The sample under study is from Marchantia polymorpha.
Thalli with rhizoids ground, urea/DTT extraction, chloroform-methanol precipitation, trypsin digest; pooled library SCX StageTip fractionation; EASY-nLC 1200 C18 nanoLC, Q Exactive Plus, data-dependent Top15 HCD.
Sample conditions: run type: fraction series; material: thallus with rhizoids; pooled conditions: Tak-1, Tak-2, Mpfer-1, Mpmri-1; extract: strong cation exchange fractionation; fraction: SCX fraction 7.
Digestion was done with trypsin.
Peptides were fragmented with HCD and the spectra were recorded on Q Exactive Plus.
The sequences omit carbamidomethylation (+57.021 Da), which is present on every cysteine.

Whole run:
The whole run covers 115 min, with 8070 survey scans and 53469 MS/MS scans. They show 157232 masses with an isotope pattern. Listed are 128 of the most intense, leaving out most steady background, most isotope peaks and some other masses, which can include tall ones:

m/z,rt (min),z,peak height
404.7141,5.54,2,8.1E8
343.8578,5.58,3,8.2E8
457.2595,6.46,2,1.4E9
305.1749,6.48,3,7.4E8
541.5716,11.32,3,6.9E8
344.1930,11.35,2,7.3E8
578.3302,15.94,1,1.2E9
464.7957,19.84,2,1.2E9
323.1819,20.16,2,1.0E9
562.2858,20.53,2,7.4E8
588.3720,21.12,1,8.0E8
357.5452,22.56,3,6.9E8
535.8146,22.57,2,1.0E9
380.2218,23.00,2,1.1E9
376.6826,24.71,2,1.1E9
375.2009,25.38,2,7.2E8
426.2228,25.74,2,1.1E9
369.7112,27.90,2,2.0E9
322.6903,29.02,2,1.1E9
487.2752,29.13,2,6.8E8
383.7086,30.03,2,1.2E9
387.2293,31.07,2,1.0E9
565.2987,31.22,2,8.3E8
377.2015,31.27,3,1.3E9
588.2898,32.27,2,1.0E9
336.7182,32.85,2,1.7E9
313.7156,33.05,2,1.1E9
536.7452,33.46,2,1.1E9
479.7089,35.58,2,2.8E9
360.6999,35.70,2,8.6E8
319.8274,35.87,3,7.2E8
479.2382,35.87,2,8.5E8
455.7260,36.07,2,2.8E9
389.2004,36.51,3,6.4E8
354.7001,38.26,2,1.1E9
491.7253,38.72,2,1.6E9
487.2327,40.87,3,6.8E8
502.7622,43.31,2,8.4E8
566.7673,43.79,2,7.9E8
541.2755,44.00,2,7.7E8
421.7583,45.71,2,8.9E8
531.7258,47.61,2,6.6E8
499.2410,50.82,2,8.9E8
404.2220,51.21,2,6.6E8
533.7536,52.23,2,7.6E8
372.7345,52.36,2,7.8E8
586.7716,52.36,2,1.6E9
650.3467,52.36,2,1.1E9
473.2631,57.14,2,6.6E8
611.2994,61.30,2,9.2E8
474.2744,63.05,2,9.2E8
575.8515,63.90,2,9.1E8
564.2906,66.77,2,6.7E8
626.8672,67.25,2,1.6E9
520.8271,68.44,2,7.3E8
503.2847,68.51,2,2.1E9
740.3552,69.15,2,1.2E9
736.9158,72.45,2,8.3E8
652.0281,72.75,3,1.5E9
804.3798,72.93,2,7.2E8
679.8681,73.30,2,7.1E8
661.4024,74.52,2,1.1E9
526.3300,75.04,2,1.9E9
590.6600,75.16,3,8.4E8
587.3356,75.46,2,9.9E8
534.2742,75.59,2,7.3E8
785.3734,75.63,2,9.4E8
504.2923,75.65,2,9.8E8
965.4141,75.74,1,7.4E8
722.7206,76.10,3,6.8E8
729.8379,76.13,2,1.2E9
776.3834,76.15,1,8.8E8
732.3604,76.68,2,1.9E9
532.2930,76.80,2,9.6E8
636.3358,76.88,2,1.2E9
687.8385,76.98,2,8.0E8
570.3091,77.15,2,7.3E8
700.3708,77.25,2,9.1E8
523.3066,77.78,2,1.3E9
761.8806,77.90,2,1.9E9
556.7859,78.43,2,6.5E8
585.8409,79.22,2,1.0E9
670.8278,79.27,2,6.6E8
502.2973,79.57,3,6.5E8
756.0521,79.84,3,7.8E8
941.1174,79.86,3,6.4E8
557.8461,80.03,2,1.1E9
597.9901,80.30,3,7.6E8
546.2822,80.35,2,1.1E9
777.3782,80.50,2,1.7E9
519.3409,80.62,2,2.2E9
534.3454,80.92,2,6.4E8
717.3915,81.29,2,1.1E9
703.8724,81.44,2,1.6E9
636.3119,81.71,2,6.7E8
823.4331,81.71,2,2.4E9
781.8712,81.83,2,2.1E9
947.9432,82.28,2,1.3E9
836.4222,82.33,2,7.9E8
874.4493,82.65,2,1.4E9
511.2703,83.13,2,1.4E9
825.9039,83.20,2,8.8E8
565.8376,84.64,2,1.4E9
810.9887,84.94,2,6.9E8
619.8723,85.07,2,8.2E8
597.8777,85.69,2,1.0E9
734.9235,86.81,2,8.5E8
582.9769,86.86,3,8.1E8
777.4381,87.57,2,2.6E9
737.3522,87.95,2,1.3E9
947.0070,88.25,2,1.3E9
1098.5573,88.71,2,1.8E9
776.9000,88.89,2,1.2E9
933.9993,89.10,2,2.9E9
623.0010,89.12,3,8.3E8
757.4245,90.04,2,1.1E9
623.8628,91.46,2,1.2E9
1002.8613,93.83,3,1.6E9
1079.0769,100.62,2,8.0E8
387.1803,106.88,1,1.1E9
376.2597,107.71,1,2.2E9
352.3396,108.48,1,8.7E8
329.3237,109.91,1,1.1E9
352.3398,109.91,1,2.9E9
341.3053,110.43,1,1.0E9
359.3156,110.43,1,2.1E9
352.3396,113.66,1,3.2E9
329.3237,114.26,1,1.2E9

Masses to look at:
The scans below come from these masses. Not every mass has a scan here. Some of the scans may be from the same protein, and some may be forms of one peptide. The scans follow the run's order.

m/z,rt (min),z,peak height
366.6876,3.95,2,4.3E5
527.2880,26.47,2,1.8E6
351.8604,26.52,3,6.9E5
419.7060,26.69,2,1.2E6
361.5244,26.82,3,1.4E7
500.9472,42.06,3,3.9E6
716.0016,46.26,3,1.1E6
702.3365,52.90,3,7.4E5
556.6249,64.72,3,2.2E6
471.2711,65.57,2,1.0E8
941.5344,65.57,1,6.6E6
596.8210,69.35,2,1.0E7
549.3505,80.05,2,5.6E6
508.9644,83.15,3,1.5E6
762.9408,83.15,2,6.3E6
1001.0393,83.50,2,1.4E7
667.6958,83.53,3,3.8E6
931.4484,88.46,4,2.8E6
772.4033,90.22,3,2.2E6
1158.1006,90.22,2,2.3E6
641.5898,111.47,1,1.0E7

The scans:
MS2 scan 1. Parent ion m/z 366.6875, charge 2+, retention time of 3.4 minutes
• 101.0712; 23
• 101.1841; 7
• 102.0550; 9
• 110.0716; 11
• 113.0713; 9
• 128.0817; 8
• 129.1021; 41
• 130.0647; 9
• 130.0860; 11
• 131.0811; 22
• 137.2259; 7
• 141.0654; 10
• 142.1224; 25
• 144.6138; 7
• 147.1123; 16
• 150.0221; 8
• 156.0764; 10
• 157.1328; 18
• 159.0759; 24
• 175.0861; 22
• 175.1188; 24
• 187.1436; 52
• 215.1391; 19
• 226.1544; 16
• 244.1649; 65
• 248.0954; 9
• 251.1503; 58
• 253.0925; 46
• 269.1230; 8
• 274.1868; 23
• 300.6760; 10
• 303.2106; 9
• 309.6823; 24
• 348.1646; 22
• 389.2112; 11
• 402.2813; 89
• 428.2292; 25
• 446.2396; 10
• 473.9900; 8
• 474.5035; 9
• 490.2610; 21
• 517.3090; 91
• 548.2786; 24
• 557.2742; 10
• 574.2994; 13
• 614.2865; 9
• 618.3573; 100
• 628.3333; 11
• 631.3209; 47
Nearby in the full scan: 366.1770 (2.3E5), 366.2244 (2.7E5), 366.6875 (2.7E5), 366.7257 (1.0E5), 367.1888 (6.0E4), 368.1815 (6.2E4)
Annotation: no assignments
Peptide: unknown

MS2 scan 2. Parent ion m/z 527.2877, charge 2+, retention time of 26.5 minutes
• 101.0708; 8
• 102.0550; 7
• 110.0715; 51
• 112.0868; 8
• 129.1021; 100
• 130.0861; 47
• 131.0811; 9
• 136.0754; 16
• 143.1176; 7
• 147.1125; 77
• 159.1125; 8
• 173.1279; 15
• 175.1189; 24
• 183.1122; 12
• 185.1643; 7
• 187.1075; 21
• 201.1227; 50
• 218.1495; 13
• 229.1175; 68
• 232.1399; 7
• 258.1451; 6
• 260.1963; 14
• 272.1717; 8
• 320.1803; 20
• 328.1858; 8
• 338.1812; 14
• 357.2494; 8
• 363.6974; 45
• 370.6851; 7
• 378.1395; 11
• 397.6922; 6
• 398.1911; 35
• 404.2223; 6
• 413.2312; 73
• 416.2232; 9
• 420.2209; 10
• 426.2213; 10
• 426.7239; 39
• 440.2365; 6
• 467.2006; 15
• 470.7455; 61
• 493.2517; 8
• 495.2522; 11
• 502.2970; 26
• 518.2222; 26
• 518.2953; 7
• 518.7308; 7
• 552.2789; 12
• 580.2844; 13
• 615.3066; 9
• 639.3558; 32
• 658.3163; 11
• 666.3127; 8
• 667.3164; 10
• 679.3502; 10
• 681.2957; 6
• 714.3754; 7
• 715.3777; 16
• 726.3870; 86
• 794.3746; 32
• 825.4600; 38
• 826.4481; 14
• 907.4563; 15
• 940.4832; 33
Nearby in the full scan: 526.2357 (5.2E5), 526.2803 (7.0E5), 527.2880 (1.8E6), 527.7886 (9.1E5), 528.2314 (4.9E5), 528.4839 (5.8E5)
Annotation:
- immonium Q, 101.0708
- immonium H, 110.0715
- y1-H2O+, 129.1021
- y1-NH3+, 130.0861
- y1+, 147.1125
- internal-VS-CO, 159.1125
- internal-VS, 187.1075
- a2+, 201.1227
- b2+, 229.1175
- y2+, 260.1963
- y5++, 320.1803
- b3+, 328.1858
- y6++, 363.6974
- b7++, 397.6922
- y7-H2O++, 404.2223
- y7++, 413.2312
- internal-SHNQ, 467.2006
- y8++, 470.7455
- internal-HNQI, 493.2517
- y4+, 502.2970
- b5+, 552.2789
- y5+, 639.3558
- b6+, 666.3127
- y6+, 726.3870
- b7+, 794.3746
- y7+, 825.4600
- b8+, 907.4563
- y8+, 940.4832
Peptide: LDVSHNQIK, high

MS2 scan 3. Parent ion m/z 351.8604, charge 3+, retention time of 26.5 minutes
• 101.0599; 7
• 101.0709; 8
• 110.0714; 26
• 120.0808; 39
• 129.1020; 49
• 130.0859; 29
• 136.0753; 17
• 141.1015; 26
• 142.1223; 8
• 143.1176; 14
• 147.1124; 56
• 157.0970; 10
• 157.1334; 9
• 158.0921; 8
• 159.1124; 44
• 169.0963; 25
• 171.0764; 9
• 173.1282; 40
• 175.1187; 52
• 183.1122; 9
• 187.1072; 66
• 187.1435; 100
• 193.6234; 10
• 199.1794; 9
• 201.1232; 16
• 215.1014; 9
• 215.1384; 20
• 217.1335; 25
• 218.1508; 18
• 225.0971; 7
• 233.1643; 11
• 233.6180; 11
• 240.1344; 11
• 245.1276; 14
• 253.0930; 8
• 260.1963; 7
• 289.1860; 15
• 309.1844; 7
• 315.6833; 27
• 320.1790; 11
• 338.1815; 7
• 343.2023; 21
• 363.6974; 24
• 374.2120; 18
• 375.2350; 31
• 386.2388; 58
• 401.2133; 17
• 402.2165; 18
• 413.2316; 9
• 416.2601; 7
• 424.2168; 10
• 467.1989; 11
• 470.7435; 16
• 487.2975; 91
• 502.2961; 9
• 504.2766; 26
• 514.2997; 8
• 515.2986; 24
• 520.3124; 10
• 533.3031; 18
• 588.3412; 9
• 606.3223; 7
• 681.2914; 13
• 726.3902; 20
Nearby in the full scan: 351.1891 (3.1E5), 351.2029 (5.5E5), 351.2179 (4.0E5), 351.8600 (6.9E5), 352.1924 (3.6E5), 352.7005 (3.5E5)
Same neutral mass as scan 2, at another charge and at about the same time. Shared peaks include that scan's y1+, y2+, y4+, y5++, y6+, y6++, y7++ and y8++.
Annotation:
- immonium Q, 101.0709
- immonium H, 110.0714
- y1-H2O+, 129.1020
- y1-NH3+, 130.0859
- y1+, 147.1124
- a2+, 201.1232
- y2+, 260.1963
- y5++, 320.1790
- y6++, 363.6974
- y7++, 413.2316
- y8++, 470.7435
- y4+, 502.2961
- y6+, 726.3902
Peptide: LDVSHNQIK, high

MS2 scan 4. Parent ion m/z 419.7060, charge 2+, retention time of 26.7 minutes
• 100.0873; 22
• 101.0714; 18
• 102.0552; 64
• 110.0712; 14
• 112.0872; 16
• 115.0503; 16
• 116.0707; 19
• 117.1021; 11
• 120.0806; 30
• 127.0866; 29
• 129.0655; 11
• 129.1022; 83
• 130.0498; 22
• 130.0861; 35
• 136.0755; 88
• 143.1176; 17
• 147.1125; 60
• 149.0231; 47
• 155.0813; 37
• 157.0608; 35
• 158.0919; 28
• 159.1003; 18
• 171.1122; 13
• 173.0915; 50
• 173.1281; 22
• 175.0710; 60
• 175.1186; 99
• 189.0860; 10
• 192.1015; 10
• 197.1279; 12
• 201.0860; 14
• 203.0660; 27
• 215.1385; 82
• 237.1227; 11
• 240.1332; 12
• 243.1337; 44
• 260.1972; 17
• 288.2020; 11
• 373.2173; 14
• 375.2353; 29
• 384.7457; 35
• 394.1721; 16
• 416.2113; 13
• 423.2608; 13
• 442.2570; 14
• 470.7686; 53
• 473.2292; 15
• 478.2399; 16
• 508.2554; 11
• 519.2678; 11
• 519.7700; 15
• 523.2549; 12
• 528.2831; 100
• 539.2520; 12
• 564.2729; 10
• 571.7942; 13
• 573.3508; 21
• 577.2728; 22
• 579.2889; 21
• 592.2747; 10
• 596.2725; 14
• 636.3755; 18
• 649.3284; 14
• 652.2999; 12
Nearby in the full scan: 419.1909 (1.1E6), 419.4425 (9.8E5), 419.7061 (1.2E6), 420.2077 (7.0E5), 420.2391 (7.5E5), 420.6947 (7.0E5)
Annotation:
- a1+, 102.0552
- immonium R-NH3, 112.0872
- immonium Y, 136.0755
- y1-NH3+, 158.0919
- y1+, 175.1186
- a2+, 215.1385
- b2+, 243.1337
- y4+, 539.2520
- b5+, 577.2728
- y5+, 596.2725
Peptide: ELGYNSR, very low / DSLFNSR, very low
The fragments do not clearly separate these candidates.

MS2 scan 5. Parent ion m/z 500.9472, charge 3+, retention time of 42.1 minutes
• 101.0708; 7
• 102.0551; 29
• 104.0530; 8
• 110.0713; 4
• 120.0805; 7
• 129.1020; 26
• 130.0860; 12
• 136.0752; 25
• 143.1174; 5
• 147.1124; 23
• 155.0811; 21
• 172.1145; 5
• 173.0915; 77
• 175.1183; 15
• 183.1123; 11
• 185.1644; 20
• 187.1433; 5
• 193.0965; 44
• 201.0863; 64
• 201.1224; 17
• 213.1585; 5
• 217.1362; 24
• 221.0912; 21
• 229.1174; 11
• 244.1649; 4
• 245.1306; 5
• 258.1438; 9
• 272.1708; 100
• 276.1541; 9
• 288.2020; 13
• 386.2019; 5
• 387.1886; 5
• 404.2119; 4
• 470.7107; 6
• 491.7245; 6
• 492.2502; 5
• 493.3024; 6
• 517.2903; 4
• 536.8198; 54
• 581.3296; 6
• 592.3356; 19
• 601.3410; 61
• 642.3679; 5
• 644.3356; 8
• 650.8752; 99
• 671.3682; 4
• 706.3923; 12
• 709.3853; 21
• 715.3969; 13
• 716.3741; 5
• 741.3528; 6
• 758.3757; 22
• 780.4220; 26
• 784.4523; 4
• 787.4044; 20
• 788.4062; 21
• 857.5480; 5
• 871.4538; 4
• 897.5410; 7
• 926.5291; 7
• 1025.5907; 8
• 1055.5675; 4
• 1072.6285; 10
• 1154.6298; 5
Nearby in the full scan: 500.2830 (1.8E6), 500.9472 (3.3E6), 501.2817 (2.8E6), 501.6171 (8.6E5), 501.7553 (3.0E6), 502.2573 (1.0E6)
Annotation: no assignments
Peptide: not identified

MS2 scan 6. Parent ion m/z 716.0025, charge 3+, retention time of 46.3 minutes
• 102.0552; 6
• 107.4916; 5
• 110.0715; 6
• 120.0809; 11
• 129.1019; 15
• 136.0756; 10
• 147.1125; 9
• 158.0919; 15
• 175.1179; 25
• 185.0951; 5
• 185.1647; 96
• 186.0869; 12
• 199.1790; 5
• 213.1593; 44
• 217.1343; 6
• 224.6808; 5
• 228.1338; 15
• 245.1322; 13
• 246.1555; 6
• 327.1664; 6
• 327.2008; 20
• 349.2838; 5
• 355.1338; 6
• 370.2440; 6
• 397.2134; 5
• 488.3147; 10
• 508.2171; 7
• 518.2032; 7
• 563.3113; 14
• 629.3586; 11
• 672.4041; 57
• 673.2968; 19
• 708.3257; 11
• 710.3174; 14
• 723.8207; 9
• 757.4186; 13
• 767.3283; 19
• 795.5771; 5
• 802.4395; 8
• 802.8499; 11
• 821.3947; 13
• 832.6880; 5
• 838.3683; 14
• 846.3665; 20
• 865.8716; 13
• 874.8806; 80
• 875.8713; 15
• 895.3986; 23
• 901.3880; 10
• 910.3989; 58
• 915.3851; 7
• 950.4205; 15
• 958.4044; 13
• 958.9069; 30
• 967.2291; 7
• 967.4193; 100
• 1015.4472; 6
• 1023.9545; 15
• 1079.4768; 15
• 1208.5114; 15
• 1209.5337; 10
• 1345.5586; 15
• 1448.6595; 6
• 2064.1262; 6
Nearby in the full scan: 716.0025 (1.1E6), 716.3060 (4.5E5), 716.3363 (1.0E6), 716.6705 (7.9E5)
Annotation:
- immonium E, 102.0552
- immonium H, 110.0715
- y1-NH3+, 158.0919
- y1+, 175.1179
- a2+, 185.1647
- internal-NA, 186.0869
- b2+, 213.1593
- internal-LN, 228.1338
- b3+, 327.2008
- y5+, 563.3113
- y11++, 673.2968
- precursor-NH3+++, 710.3174
- y12++, 723.8207
- y13++, 767.3283
- y14++, 802.8499
- y7+, 821.3947
- y15++, 846.3665
- y16-H2O++, 865.8716
- y16++, 874.8806
- y17-H2O++, 901.3880
- y17++, 910.3989
- y8+, 950.4205
- y18-H2O++, 958.4044
- y18-NH3++, 958.9069
- y18++, 967.4193
- y19-NH3++, 1015.4472
- y19++, 1023.9545
- y9+, 1079.4768
- y10+, 1208.5114
- y11+, 1345.5586
Peptide: VLNAGSASTHEEEEETSSLR, high

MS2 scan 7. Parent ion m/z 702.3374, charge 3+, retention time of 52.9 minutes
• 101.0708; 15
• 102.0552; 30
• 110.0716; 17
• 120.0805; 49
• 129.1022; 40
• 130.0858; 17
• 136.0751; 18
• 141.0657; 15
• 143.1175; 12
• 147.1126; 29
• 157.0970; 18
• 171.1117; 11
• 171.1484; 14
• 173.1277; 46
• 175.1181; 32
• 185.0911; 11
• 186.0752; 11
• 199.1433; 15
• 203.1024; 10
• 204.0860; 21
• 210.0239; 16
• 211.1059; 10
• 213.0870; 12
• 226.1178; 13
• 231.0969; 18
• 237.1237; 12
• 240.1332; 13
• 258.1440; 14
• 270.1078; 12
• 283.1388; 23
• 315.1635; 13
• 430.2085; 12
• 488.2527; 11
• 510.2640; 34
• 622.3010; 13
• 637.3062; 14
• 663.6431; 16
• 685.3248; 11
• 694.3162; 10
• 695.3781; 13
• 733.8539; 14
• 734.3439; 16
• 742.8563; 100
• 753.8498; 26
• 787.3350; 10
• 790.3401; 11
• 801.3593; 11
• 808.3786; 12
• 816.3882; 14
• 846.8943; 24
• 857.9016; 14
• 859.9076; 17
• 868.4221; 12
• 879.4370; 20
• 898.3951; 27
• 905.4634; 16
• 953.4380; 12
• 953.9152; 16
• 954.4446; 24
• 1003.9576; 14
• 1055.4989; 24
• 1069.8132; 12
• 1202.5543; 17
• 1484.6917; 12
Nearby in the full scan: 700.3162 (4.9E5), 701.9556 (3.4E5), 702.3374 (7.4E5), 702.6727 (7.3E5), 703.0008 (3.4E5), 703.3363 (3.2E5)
Annotation:
- immonium E, 102.0552
- immonium H, 110.0716
- immonium F, 120.0805
- a2+, 129.1022
- y1-NH3+, 130.0858
- y1+, 147.1126
- b2+, 157.0970
- internal-TE-CO, 203.1024
- internal-TE-H2O, 213.0870
- internal-TE, 231.0969
- b3-H2O+, 240.1332
- b3+, 258.1440
- internal-PNA, 283.1388
- internal-FPNA, 430.2085
- y4+, 510.2640
- y12++, 637.3062
- y13-H2O++, 685.3248
- y6+, 695.3781
- y14-H2O++, 733.8539
- y14-NH3++, 734.3439
- y14++, 742.8563
- y15++, 816.3882
- b17++, 846.8943
- y16++, 859.9076
- y9+, 954.4446
- y10+, 1055.4989
- y11+, 1202.5543
- y14+, 1484.6917
Peptide: VGTESFPNAFTSGDGKPEHK, high

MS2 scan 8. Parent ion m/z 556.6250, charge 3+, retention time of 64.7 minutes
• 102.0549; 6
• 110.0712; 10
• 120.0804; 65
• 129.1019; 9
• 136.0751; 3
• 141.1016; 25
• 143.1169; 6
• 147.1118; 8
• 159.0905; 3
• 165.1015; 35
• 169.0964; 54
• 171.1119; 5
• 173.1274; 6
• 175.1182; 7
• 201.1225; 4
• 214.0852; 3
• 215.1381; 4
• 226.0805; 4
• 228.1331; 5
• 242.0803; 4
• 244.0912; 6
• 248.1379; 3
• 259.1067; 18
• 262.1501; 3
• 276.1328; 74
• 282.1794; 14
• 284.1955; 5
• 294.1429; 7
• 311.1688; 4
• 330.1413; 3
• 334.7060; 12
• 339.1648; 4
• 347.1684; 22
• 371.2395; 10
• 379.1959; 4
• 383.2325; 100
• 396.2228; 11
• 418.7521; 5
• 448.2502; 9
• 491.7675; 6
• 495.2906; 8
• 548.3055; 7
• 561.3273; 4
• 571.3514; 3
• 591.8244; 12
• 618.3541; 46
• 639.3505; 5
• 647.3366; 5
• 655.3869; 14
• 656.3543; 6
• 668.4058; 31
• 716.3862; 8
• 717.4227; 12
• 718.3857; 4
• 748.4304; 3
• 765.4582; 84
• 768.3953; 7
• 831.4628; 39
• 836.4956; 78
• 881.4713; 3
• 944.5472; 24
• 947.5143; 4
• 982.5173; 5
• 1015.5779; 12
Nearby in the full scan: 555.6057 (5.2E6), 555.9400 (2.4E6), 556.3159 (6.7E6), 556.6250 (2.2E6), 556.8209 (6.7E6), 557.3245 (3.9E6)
Annotation:
- a1+, 102.0549
- immonium H, 110.0712
- y1-H2O+, 129.1019
- y1+, 147.1118
- b2-H2O+, 226.0805
- b2+, 244.0912
- b3-H2O+, 339.1648
- y8++, 491.7675
- y9++, 548.3055
- y10++, 591.8244
- y5+, 639.3505
- y11-H2O++, 647.3366
- y11++, 656.3543
- y6+, 768.3953
- y7+, 881.4713
- y8+, 982.5173
Peptide: ENLESLTLEHQNLK, fairly high
Likely interfering peptide: FQAPPSIPVR, 2+, precursor 556.32. Ions: y1+ 175.1182, b2+ 276.1328, b3+ 347.1684, y3+ 371.2395, y5+ 571.3514, y6+ 668.4058, y7+ 765.4582, y8+ 836.4956

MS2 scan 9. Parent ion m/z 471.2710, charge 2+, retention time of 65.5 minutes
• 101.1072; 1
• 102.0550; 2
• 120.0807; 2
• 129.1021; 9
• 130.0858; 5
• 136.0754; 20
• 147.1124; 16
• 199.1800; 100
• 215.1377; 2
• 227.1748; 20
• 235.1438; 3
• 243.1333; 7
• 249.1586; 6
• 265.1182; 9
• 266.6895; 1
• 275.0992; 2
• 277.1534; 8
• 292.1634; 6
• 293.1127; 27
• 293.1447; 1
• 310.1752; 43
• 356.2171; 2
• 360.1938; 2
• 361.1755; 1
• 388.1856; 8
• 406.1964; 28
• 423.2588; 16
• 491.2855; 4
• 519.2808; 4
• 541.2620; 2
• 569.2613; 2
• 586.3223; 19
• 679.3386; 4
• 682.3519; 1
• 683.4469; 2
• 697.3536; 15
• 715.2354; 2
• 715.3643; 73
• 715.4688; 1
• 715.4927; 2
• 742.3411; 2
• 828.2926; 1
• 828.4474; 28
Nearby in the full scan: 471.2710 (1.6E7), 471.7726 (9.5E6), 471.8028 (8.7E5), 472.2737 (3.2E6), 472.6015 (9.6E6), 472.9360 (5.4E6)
Annotation:
- immonium K, 101.1072
- immonium E, 102.0550
- y1-H2O+, 129.1021
- y1-NH3+, 130.0858
- immonium Y, 136.0754
- y1+, 147.1124
- a2+, 199.1800
- internal-IE-CO, 215.1377
- b2+, 227.1748
- internal-IE, 243.1333
- internal-YL-CO, 249.1586
- internal-EY-CO, 265.1182
- internal-YL, 277.1534
- y2-H2O+, 292.1634
- internal-EY, 293.1127
- y2+, 310.1752
- b3+, 356.2171
- internal-IEY-H2O, 388.1856
- internal-IEY, 406.1964
- y3+, 423.2588
- a4+, 491.2855
- b4+, 519.2808
- internal-EYLY, 569.2613
- y4+, 586.3223
- y5-H2O+, 697.3536
- y5+, 715.3643
- y6+, 828.4474
Peptide: LIEYLYK, high

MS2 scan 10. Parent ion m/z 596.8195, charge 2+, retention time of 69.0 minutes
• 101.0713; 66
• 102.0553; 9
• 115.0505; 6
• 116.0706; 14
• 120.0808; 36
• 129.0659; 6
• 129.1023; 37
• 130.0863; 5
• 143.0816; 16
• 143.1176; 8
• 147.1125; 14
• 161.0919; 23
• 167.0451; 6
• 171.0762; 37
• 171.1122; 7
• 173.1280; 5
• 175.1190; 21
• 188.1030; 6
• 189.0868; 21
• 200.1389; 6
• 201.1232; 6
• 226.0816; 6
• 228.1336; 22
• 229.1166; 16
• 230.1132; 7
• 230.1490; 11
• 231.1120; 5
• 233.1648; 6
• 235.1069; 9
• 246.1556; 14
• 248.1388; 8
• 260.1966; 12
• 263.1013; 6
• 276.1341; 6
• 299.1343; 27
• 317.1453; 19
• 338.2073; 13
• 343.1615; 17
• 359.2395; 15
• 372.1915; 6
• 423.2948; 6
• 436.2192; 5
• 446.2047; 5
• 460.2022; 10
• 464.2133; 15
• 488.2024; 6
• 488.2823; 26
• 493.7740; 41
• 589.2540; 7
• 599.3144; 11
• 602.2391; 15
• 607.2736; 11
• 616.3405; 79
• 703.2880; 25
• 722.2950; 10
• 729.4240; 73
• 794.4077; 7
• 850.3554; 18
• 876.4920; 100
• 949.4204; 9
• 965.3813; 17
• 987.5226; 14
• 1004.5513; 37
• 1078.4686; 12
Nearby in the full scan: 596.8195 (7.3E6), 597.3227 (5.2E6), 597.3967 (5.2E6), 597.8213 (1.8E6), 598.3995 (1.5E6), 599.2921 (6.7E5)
Annotation:
- immonium Q, 101.0713
- immonium E, 102.0553
- immonium F, 120.0808
- a2+, 161.0919
- b2-H2O+, 171.0762
- y1+, 175.1190
- b2+, 189.0868
- internal-TQ, 230.1132
- y2+, 246.1556
- internal-QF-CO, 248.1388
- internal-QF, 276.1341
- b3-H2O+, 299.1343
- b3+, 317.1453
- y3+, 359.2395
- a4+, 436.2192
- b4-H2O+, 446.2047
- b4+, 464.2133
- y4+, 488.2823
- y8-H2O++, 493.7740
- y5-NH3+, 599.3144
- y5+, 616.3405
- y6+, 729.4240
- y7+, 876.4920
- y8-NH3+, 987.5226
- y8+, 1004.5513
Peptide: STQFIQELAR, high

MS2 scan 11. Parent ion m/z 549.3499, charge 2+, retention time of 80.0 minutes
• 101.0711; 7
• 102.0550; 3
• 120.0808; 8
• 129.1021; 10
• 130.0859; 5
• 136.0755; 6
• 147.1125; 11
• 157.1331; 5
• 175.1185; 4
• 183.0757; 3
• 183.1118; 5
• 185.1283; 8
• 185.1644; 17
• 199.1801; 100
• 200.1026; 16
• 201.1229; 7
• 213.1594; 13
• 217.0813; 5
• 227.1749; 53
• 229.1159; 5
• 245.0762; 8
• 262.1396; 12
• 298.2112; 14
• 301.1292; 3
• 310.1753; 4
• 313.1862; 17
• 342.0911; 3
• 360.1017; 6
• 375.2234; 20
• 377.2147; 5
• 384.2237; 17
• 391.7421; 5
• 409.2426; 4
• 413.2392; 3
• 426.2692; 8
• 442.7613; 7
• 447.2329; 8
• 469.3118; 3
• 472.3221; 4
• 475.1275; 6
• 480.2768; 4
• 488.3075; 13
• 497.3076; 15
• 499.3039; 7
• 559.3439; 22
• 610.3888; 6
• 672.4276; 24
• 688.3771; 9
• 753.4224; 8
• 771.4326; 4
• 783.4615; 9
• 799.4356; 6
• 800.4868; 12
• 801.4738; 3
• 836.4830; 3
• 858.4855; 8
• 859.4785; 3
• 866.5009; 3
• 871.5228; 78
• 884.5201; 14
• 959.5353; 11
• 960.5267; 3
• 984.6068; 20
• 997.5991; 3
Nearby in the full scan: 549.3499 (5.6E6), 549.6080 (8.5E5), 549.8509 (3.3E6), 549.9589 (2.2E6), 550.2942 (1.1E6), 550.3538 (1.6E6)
Annotation:
- immonium Q, 101.0711
- y1-H2O+, 129.1021
- y1-NH3+, 130.0859
- y1+, 147.1125
- internal-LA-CO, 157.1331
- internal-LA, 185.1283
- a2+, 199.1801
- internal-AQ, 200.1026
- internal-LD-CO, 201.1229
- b2+, 227.1749
- internal-LD, 229.1159
- y2+, 262.1396
- b3+, 298.2112
- internal-LAQ, 313.1862
- y3+, 375.2234
- internal-AQIA, 384.2237
- y7-H2O++, 391.7421
- b4-NH3+, 409.2426
- internal-AILD, 413.2392
- b4+, 426.2692
- y4+, 488.3075
- y5+, 559.3439
- b6+, 610.3888
- y6+, 672.4276
- y7-NH3+, 783.4615
- y7+, 800.4868
- y8+, 871.5228
- y9+, 984.6068
Peptide: ILAQIAILDK, high

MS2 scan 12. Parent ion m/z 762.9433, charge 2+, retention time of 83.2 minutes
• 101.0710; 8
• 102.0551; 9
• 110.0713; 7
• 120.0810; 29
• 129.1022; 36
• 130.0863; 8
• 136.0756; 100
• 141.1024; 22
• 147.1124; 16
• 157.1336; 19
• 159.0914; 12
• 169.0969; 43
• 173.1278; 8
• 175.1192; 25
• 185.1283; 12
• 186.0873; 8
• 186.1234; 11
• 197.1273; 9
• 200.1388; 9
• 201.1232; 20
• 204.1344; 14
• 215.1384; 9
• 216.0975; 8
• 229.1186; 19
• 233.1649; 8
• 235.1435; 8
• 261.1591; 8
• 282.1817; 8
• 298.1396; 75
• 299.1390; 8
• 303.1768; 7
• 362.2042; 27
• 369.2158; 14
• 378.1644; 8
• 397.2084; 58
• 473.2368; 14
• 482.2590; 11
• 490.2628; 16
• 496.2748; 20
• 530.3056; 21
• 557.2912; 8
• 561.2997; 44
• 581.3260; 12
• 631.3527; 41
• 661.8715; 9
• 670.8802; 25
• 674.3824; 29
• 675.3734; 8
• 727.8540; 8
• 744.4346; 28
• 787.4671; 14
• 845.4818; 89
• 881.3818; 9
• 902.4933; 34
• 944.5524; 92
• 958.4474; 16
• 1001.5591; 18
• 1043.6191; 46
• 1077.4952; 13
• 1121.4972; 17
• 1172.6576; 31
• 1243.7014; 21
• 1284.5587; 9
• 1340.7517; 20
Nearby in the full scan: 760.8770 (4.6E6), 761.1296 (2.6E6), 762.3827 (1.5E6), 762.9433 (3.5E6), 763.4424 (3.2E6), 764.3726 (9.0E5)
Annotation:
- immonium Q, 101.0710
- immonium E, 102.0551
- a2+, 157.1336
- y1+, 175.1192
- b2+, 185.1283
- b3+, 282.1817
- internal-PAE, 298.1396
- y2+, 303.1768
- internal-PAEV, 397.2084
- b5+, 482.2590
- internal-PAEVV, 496.2748
- y4+, 530.3056
- b6+, 581.3260
- y5+, 631.3527
- y12-H2O++, 661.8715
- y12++, 670.8802
- y6+, 744.4346
- y7+, 845.4818
- y8+, 944.5524
- y9+, 1043.6191
- y10+, 1172.6576
- y11+, 1243.7014
- y12+, 1340.7517
Peptide: ALPAEVVTLTNLQR, high

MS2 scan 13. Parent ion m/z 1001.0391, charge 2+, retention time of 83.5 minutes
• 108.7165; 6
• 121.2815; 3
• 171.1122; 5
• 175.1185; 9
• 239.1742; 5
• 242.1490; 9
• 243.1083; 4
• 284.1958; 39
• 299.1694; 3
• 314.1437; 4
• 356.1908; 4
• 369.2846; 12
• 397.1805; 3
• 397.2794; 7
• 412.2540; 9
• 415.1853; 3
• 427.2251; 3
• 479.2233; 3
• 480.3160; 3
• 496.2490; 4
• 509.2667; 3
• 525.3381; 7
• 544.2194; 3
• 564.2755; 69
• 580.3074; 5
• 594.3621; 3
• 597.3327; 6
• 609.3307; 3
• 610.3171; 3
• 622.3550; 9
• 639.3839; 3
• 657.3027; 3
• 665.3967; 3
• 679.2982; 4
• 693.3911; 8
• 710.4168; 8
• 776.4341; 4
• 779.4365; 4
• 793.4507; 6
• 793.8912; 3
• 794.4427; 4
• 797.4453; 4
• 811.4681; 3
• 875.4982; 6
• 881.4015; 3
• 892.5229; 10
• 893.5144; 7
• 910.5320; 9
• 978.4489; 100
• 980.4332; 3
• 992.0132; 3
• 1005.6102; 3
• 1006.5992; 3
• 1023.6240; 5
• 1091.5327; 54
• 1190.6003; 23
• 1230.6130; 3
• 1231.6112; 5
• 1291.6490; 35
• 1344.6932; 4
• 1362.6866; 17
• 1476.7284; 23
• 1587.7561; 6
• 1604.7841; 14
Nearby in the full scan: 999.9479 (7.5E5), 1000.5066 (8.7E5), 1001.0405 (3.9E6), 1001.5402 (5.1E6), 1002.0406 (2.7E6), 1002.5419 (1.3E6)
Annotation:
- b2+, 171.1122
- y1+, 175.1185
- internal-IQ, 242.1490
- internal-QN, 243.1083
- b3+, 284.1958
- internal-QNA, 314.1437
- internal-IQN, 356.1908
- a4+, 369.2846
- b4+, 397.2794
- internal-GLIQ, 412.2540
- internal-IQNA, 427.2251
- b5+, 525.3381
- y4+, 564.2755
- b6-NH3+, 622.3550
- b6+, 639.3839
- y5+, 679.2982
- b7-NH3+, 693.3911
- b7+, 710.4168
- b8-H2O+, 793.4507
- y14-H2O++, 793.8912
- b8-NH3+, 794.4427
- b8+, 811.4681
- y7+, 881.4015
- b9-H2O+, 892.5229
- b9-NH3+, 893.5144
- b9+, 910.5320
- y8+, 978.4489
- b10-H2O+, 1005.6102
- b10+, 1023.6240
- y9+, 1091.5327
- y10+, 1190.6003
- y11+, 1291.6490
- y12+, 1362.6866
- y13+, 1476.7284
- y14-NH3+, 1587.7561
- y14+, 1604.7841
Peptide: IGLIQNATVLPTTDPYER, high

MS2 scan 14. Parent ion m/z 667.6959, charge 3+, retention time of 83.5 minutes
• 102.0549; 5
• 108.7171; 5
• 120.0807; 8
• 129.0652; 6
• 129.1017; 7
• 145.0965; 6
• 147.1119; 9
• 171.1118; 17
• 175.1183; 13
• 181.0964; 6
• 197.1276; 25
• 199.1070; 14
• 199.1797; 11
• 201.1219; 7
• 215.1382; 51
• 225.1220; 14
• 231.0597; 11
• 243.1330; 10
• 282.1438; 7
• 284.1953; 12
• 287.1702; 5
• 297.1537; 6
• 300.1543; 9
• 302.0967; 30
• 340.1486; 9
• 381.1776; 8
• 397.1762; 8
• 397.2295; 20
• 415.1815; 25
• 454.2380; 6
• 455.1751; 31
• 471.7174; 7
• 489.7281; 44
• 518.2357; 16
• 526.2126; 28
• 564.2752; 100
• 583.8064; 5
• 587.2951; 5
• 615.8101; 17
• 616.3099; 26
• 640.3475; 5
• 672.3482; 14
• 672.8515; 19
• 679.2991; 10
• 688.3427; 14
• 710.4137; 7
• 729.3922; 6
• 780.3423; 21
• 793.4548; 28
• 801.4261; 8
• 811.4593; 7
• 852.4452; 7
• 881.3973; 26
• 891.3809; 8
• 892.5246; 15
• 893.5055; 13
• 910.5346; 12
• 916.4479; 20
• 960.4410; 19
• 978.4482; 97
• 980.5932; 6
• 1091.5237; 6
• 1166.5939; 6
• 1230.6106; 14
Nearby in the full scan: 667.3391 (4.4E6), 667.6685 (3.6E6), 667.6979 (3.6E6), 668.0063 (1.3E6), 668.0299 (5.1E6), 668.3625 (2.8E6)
Same neutral mass as scan 13, in a different charge state and at about the same time. Shared peaks include scan 13's b8+, b9+, y1+, y4+, y5+, y7+, y8+ and y9+.
Annotation:
- immonium E, 102.0549
- b2+, 171.1118
- y1+, 175.1183
- internal-PT-H2O, 181.0964
- internal-PT, 199.1070
- internal-TV, 201.1219
- internal-PTT-H2O, 282.1438
- b3+, 284.1953
- internal-PTT, 300.1543
- y5++, 340.1486
- internal-PTTD, 415.1815
- y8++, 489.7281
- y4+, 564.2752
- y10-NH3++, 587.2951
- y5+, 679.2991
- b7+, 710.4137
- y6+, 780.3423
- b8-H2O+, 793.4548
- b8+, 811.4593
- y7+, 881.3973
- b9-H2O+, 892.5246
- b9-NH3+, 893.5055
- b9+, 910.5346
- y8-H2O+, 960.4410
- y8+, 978.4482
- y9+, 1091.5237
Peptide: IGLIQNATVLPTTDPYER, high
Likely interfering peptide: EIDDALLGGSIDIAVHSM(ox)K, 3+, precursor 667.34. Ions: y1+ 147.1119, b2+ 243.1330, y3+ 381.1776, y4+ 518.2357, y6+ 688.3427, y7+ 801.4261, y8+ 916.4479, y12+ 1230.6106

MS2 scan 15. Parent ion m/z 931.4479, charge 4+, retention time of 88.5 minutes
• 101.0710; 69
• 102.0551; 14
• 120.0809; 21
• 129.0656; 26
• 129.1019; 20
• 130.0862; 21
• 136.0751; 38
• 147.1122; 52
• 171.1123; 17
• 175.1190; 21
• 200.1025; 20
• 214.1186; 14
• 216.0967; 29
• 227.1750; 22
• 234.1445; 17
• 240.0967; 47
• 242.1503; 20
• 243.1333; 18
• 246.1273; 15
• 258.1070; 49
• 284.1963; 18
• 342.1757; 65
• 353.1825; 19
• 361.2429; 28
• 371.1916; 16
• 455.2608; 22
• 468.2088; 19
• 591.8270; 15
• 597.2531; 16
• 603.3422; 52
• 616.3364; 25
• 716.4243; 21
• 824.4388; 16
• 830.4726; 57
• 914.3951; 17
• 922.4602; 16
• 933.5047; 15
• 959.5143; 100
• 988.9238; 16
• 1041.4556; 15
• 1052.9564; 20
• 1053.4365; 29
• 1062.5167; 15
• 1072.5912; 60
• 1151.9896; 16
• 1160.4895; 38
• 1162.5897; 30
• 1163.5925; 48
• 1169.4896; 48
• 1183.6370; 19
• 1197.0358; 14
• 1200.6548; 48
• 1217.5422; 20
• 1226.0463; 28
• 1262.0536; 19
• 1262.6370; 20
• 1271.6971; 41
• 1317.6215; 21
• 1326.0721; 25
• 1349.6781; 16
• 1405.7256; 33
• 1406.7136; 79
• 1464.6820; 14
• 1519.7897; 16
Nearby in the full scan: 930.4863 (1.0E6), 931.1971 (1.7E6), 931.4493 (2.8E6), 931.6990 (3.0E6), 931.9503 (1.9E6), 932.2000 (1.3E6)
Annotation:
- immonium Q, 101.0710
- a1+, 102.0551
- y1-H2O+, 129.1019
- y1-NH3+, 130.0862
- immonium Y, 136.0751
- y1+, 147.1122
- internal-AQ, 200.1025
- internal-QS, 216.0967
- b2-H2O+, 240.0967
- internal-QL, 242.1503
- internal-LE, 243.1333
- b2+, 258.1070
- internal-NLN, 342.1757
- b3-H2O+, 353.1825
- y3+, 361.2429
- b3+, 371.1916
- b4-H2O+, 468.2088
- y10-H2O++, 591.8270
- b5-H2O+, 597.2531
- y5+, 603.3422
- y6+, 716.4243
- y7+, 830.4726
- y8+, 959.5143
- b16-H2O++, 988.9238
- b17-H2O++, 1052.9564
- b17-NH3++, 1053.4365
- y9+, 1072.5912
- b19-H2O++, 1160.4895
- b19++, 1169.4896
- y10-NH3+, 1183.6370
- y10+, 1200.6548
- b20-NH3++, 1217.5422
- b20++, 1226.0463
- y11+, 1271.6971
Peptide: EQLDEYEDERKDEDSLQSQIAQLENLNQTLK picked at isotope +1, fairly high

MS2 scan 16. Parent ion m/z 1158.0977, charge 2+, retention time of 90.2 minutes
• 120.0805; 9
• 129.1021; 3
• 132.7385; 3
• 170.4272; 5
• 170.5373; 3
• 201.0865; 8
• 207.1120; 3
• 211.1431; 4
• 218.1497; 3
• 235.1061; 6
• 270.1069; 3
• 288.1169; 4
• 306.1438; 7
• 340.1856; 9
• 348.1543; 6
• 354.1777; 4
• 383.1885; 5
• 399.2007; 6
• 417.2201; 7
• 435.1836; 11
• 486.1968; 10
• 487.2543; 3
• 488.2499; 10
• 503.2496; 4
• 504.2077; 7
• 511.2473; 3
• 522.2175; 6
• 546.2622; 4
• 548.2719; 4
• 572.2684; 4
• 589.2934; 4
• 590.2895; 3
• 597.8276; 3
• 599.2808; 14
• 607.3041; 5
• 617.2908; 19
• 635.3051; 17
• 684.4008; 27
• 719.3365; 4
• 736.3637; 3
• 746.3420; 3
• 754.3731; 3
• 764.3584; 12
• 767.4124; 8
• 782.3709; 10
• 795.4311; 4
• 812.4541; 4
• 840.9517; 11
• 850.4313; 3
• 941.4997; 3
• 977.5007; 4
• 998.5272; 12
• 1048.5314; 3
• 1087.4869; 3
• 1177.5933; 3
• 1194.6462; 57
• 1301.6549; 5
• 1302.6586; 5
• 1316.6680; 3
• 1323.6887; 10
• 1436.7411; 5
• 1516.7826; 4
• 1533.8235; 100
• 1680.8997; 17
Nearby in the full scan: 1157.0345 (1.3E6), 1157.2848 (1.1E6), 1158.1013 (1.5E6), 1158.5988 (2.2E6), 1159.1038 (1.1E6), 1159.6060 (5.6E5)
Annotation:
- immonium F, 120.0805
- y1-H2O+, 129.1021
- internal-AE, 201.0865
- a2+, 207.1120
- internal-PL, 211.1431
- y2+, 218.1497
- b2+, 235.1061
- internal-AES-H2O, 270.1069
- internal-AES, 288.1169
- b3+, 306.1438
- internal-PLE, 340.1856
- internal-FAE, 348.1543
- internal-QPQ, 354.1777
- internal-EPVG, 383.1885
- b4+, 435.1836
- internal-FPLE, 487.2543
- b5-H2O+, 504.2077
- internal-PVGEQ, 511.2473
- b5+, 522.2175
- y11++, 597.8276
- a6+, 607.3041
- b6-H2O+, 617.2908
- b6+, 635.3051
- y6+, 684.4008
- a7+, 754.3731
- b7-H2O+, 764.3584
- y14++, 767.4124
- b7+, 782.3709
- y7-NH3+, 795.4311
- y7+, 812.4541
- y15++, 840.9517
- y8+, 941.4997
- y9+, 998.5272
- y11+, 1194.6462
- y12+, 1323.6887
- y14-NH3+, 1516.7826
- y14+, 1533.8235
- y15+, 1680.8997
Peptide: SFAESLFPLEPVGEQPQQLAK, high

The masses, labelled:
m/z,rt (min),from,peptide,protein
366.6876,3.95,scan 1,unassigned,-
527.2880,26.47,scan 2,LDVSHNQIK,Ubiquitin-like domain-containing protein (A0A176VS16)
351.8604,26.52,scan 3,LDVSHNQIK,Ubiquitin-like domain-containing protein (A0A176VS16)
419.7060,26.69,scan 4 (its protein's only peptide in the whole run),ELGYNSR (only a guess),"CCHC-type domain-containing protein (A0A176VVP7), if the peptide is right (rests on one peptide)"
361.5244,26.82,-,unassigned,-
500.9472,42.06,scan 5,unassigned,-
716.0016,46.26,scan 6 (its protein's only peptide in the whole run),VLNAGSASTHEEEEETSSLR,Uncharacterized protein (A0A176WT61) (rests on one peptide)
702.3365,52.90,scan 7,VGTESFPNAFTSGDGKPEHK,Beta-ureidopropionase (A0A176WLG1)
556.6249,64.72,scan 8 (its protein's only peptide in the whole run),ENLESLTLEHQNLK,Kinesin motor domain-containing protein (A0AAF6AZK1) (rests on one peptide)
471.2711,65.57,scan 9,LIEYLYK,rpl20
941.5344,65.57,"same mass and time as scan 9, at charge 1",LIEYLYK,rpl20
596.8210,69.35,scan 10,STQFIQELAR,Beta-ureidopropionase (A0A176WLG1)
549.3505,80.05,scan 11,ILAQIAILDK,rpl20
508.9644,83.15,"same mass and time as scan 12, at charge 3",ALPAEVVTLTNLQR,Ubiquitin-like domain-containing protein (A0A176VS16)
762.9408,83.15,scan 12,ALPAEVVTLTNLQR,Ubiquitin-like domain-containing protein (A0A176VS16)
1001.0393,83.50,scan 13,IGLIQNATVLPTTDPYER,Beta-ureidopropionase (A0A176WLG1)
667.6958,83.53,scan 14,IGLIQNATVLPTTDPYER,Beta-ureidopropionase (A0A176WLG1)
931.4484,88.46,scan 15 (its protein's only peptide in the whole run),EQLDEYEDERKDEDSLQSQIAQLENLNQTLK picked at isotope +1,Kinesin motor domain-containing protein (A0AAF6AZK1) (rests on one peptide)
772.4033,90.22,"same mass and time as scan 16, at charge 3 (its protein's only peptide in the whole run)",SFAESLFPLEPVGEQPQQLAK,Aminotransferase class V domain-containing protein (A0AAF6BUX9) (rests on one peptide)
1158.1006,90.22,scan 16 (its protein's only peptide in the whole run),SFAESLFPLEPVGEQPQQLAK,Aminotransferase class V domain-containing protein (A0AAF6BUX9) (rests on one peptide)
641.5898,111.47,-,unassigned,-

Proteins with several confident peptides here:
- Scans 2, 3 and 12: 2 peptides of Ubiquitin-like domain-containing protein (AXG93_285s1340, A0A176VS16). These scans cover residues 168-181 and 254-262 of its 380 residues.
- Scans 7, 10, 13 and 14: 3 peptides of Beta-ureidopropionase (AXG93_3037s1020, A0A176WLG1). These scans cover residues 90-107, 187-196 and 329-348 of its 436 residues.
- Scans 8 and 15: 2 peptides of Kinesin motor domain-containing protein (Mp_3g11030, A0AAF6AZK1). These scans cover residues 553-583 and 981-994 of its 2117 residues.
- Scans 9 and 11: 2 peptides of Large ribosomal subunit protein bL20c (rpl20, P06385). These scans cover residues 79-85 and 94-103 of its 116 residues.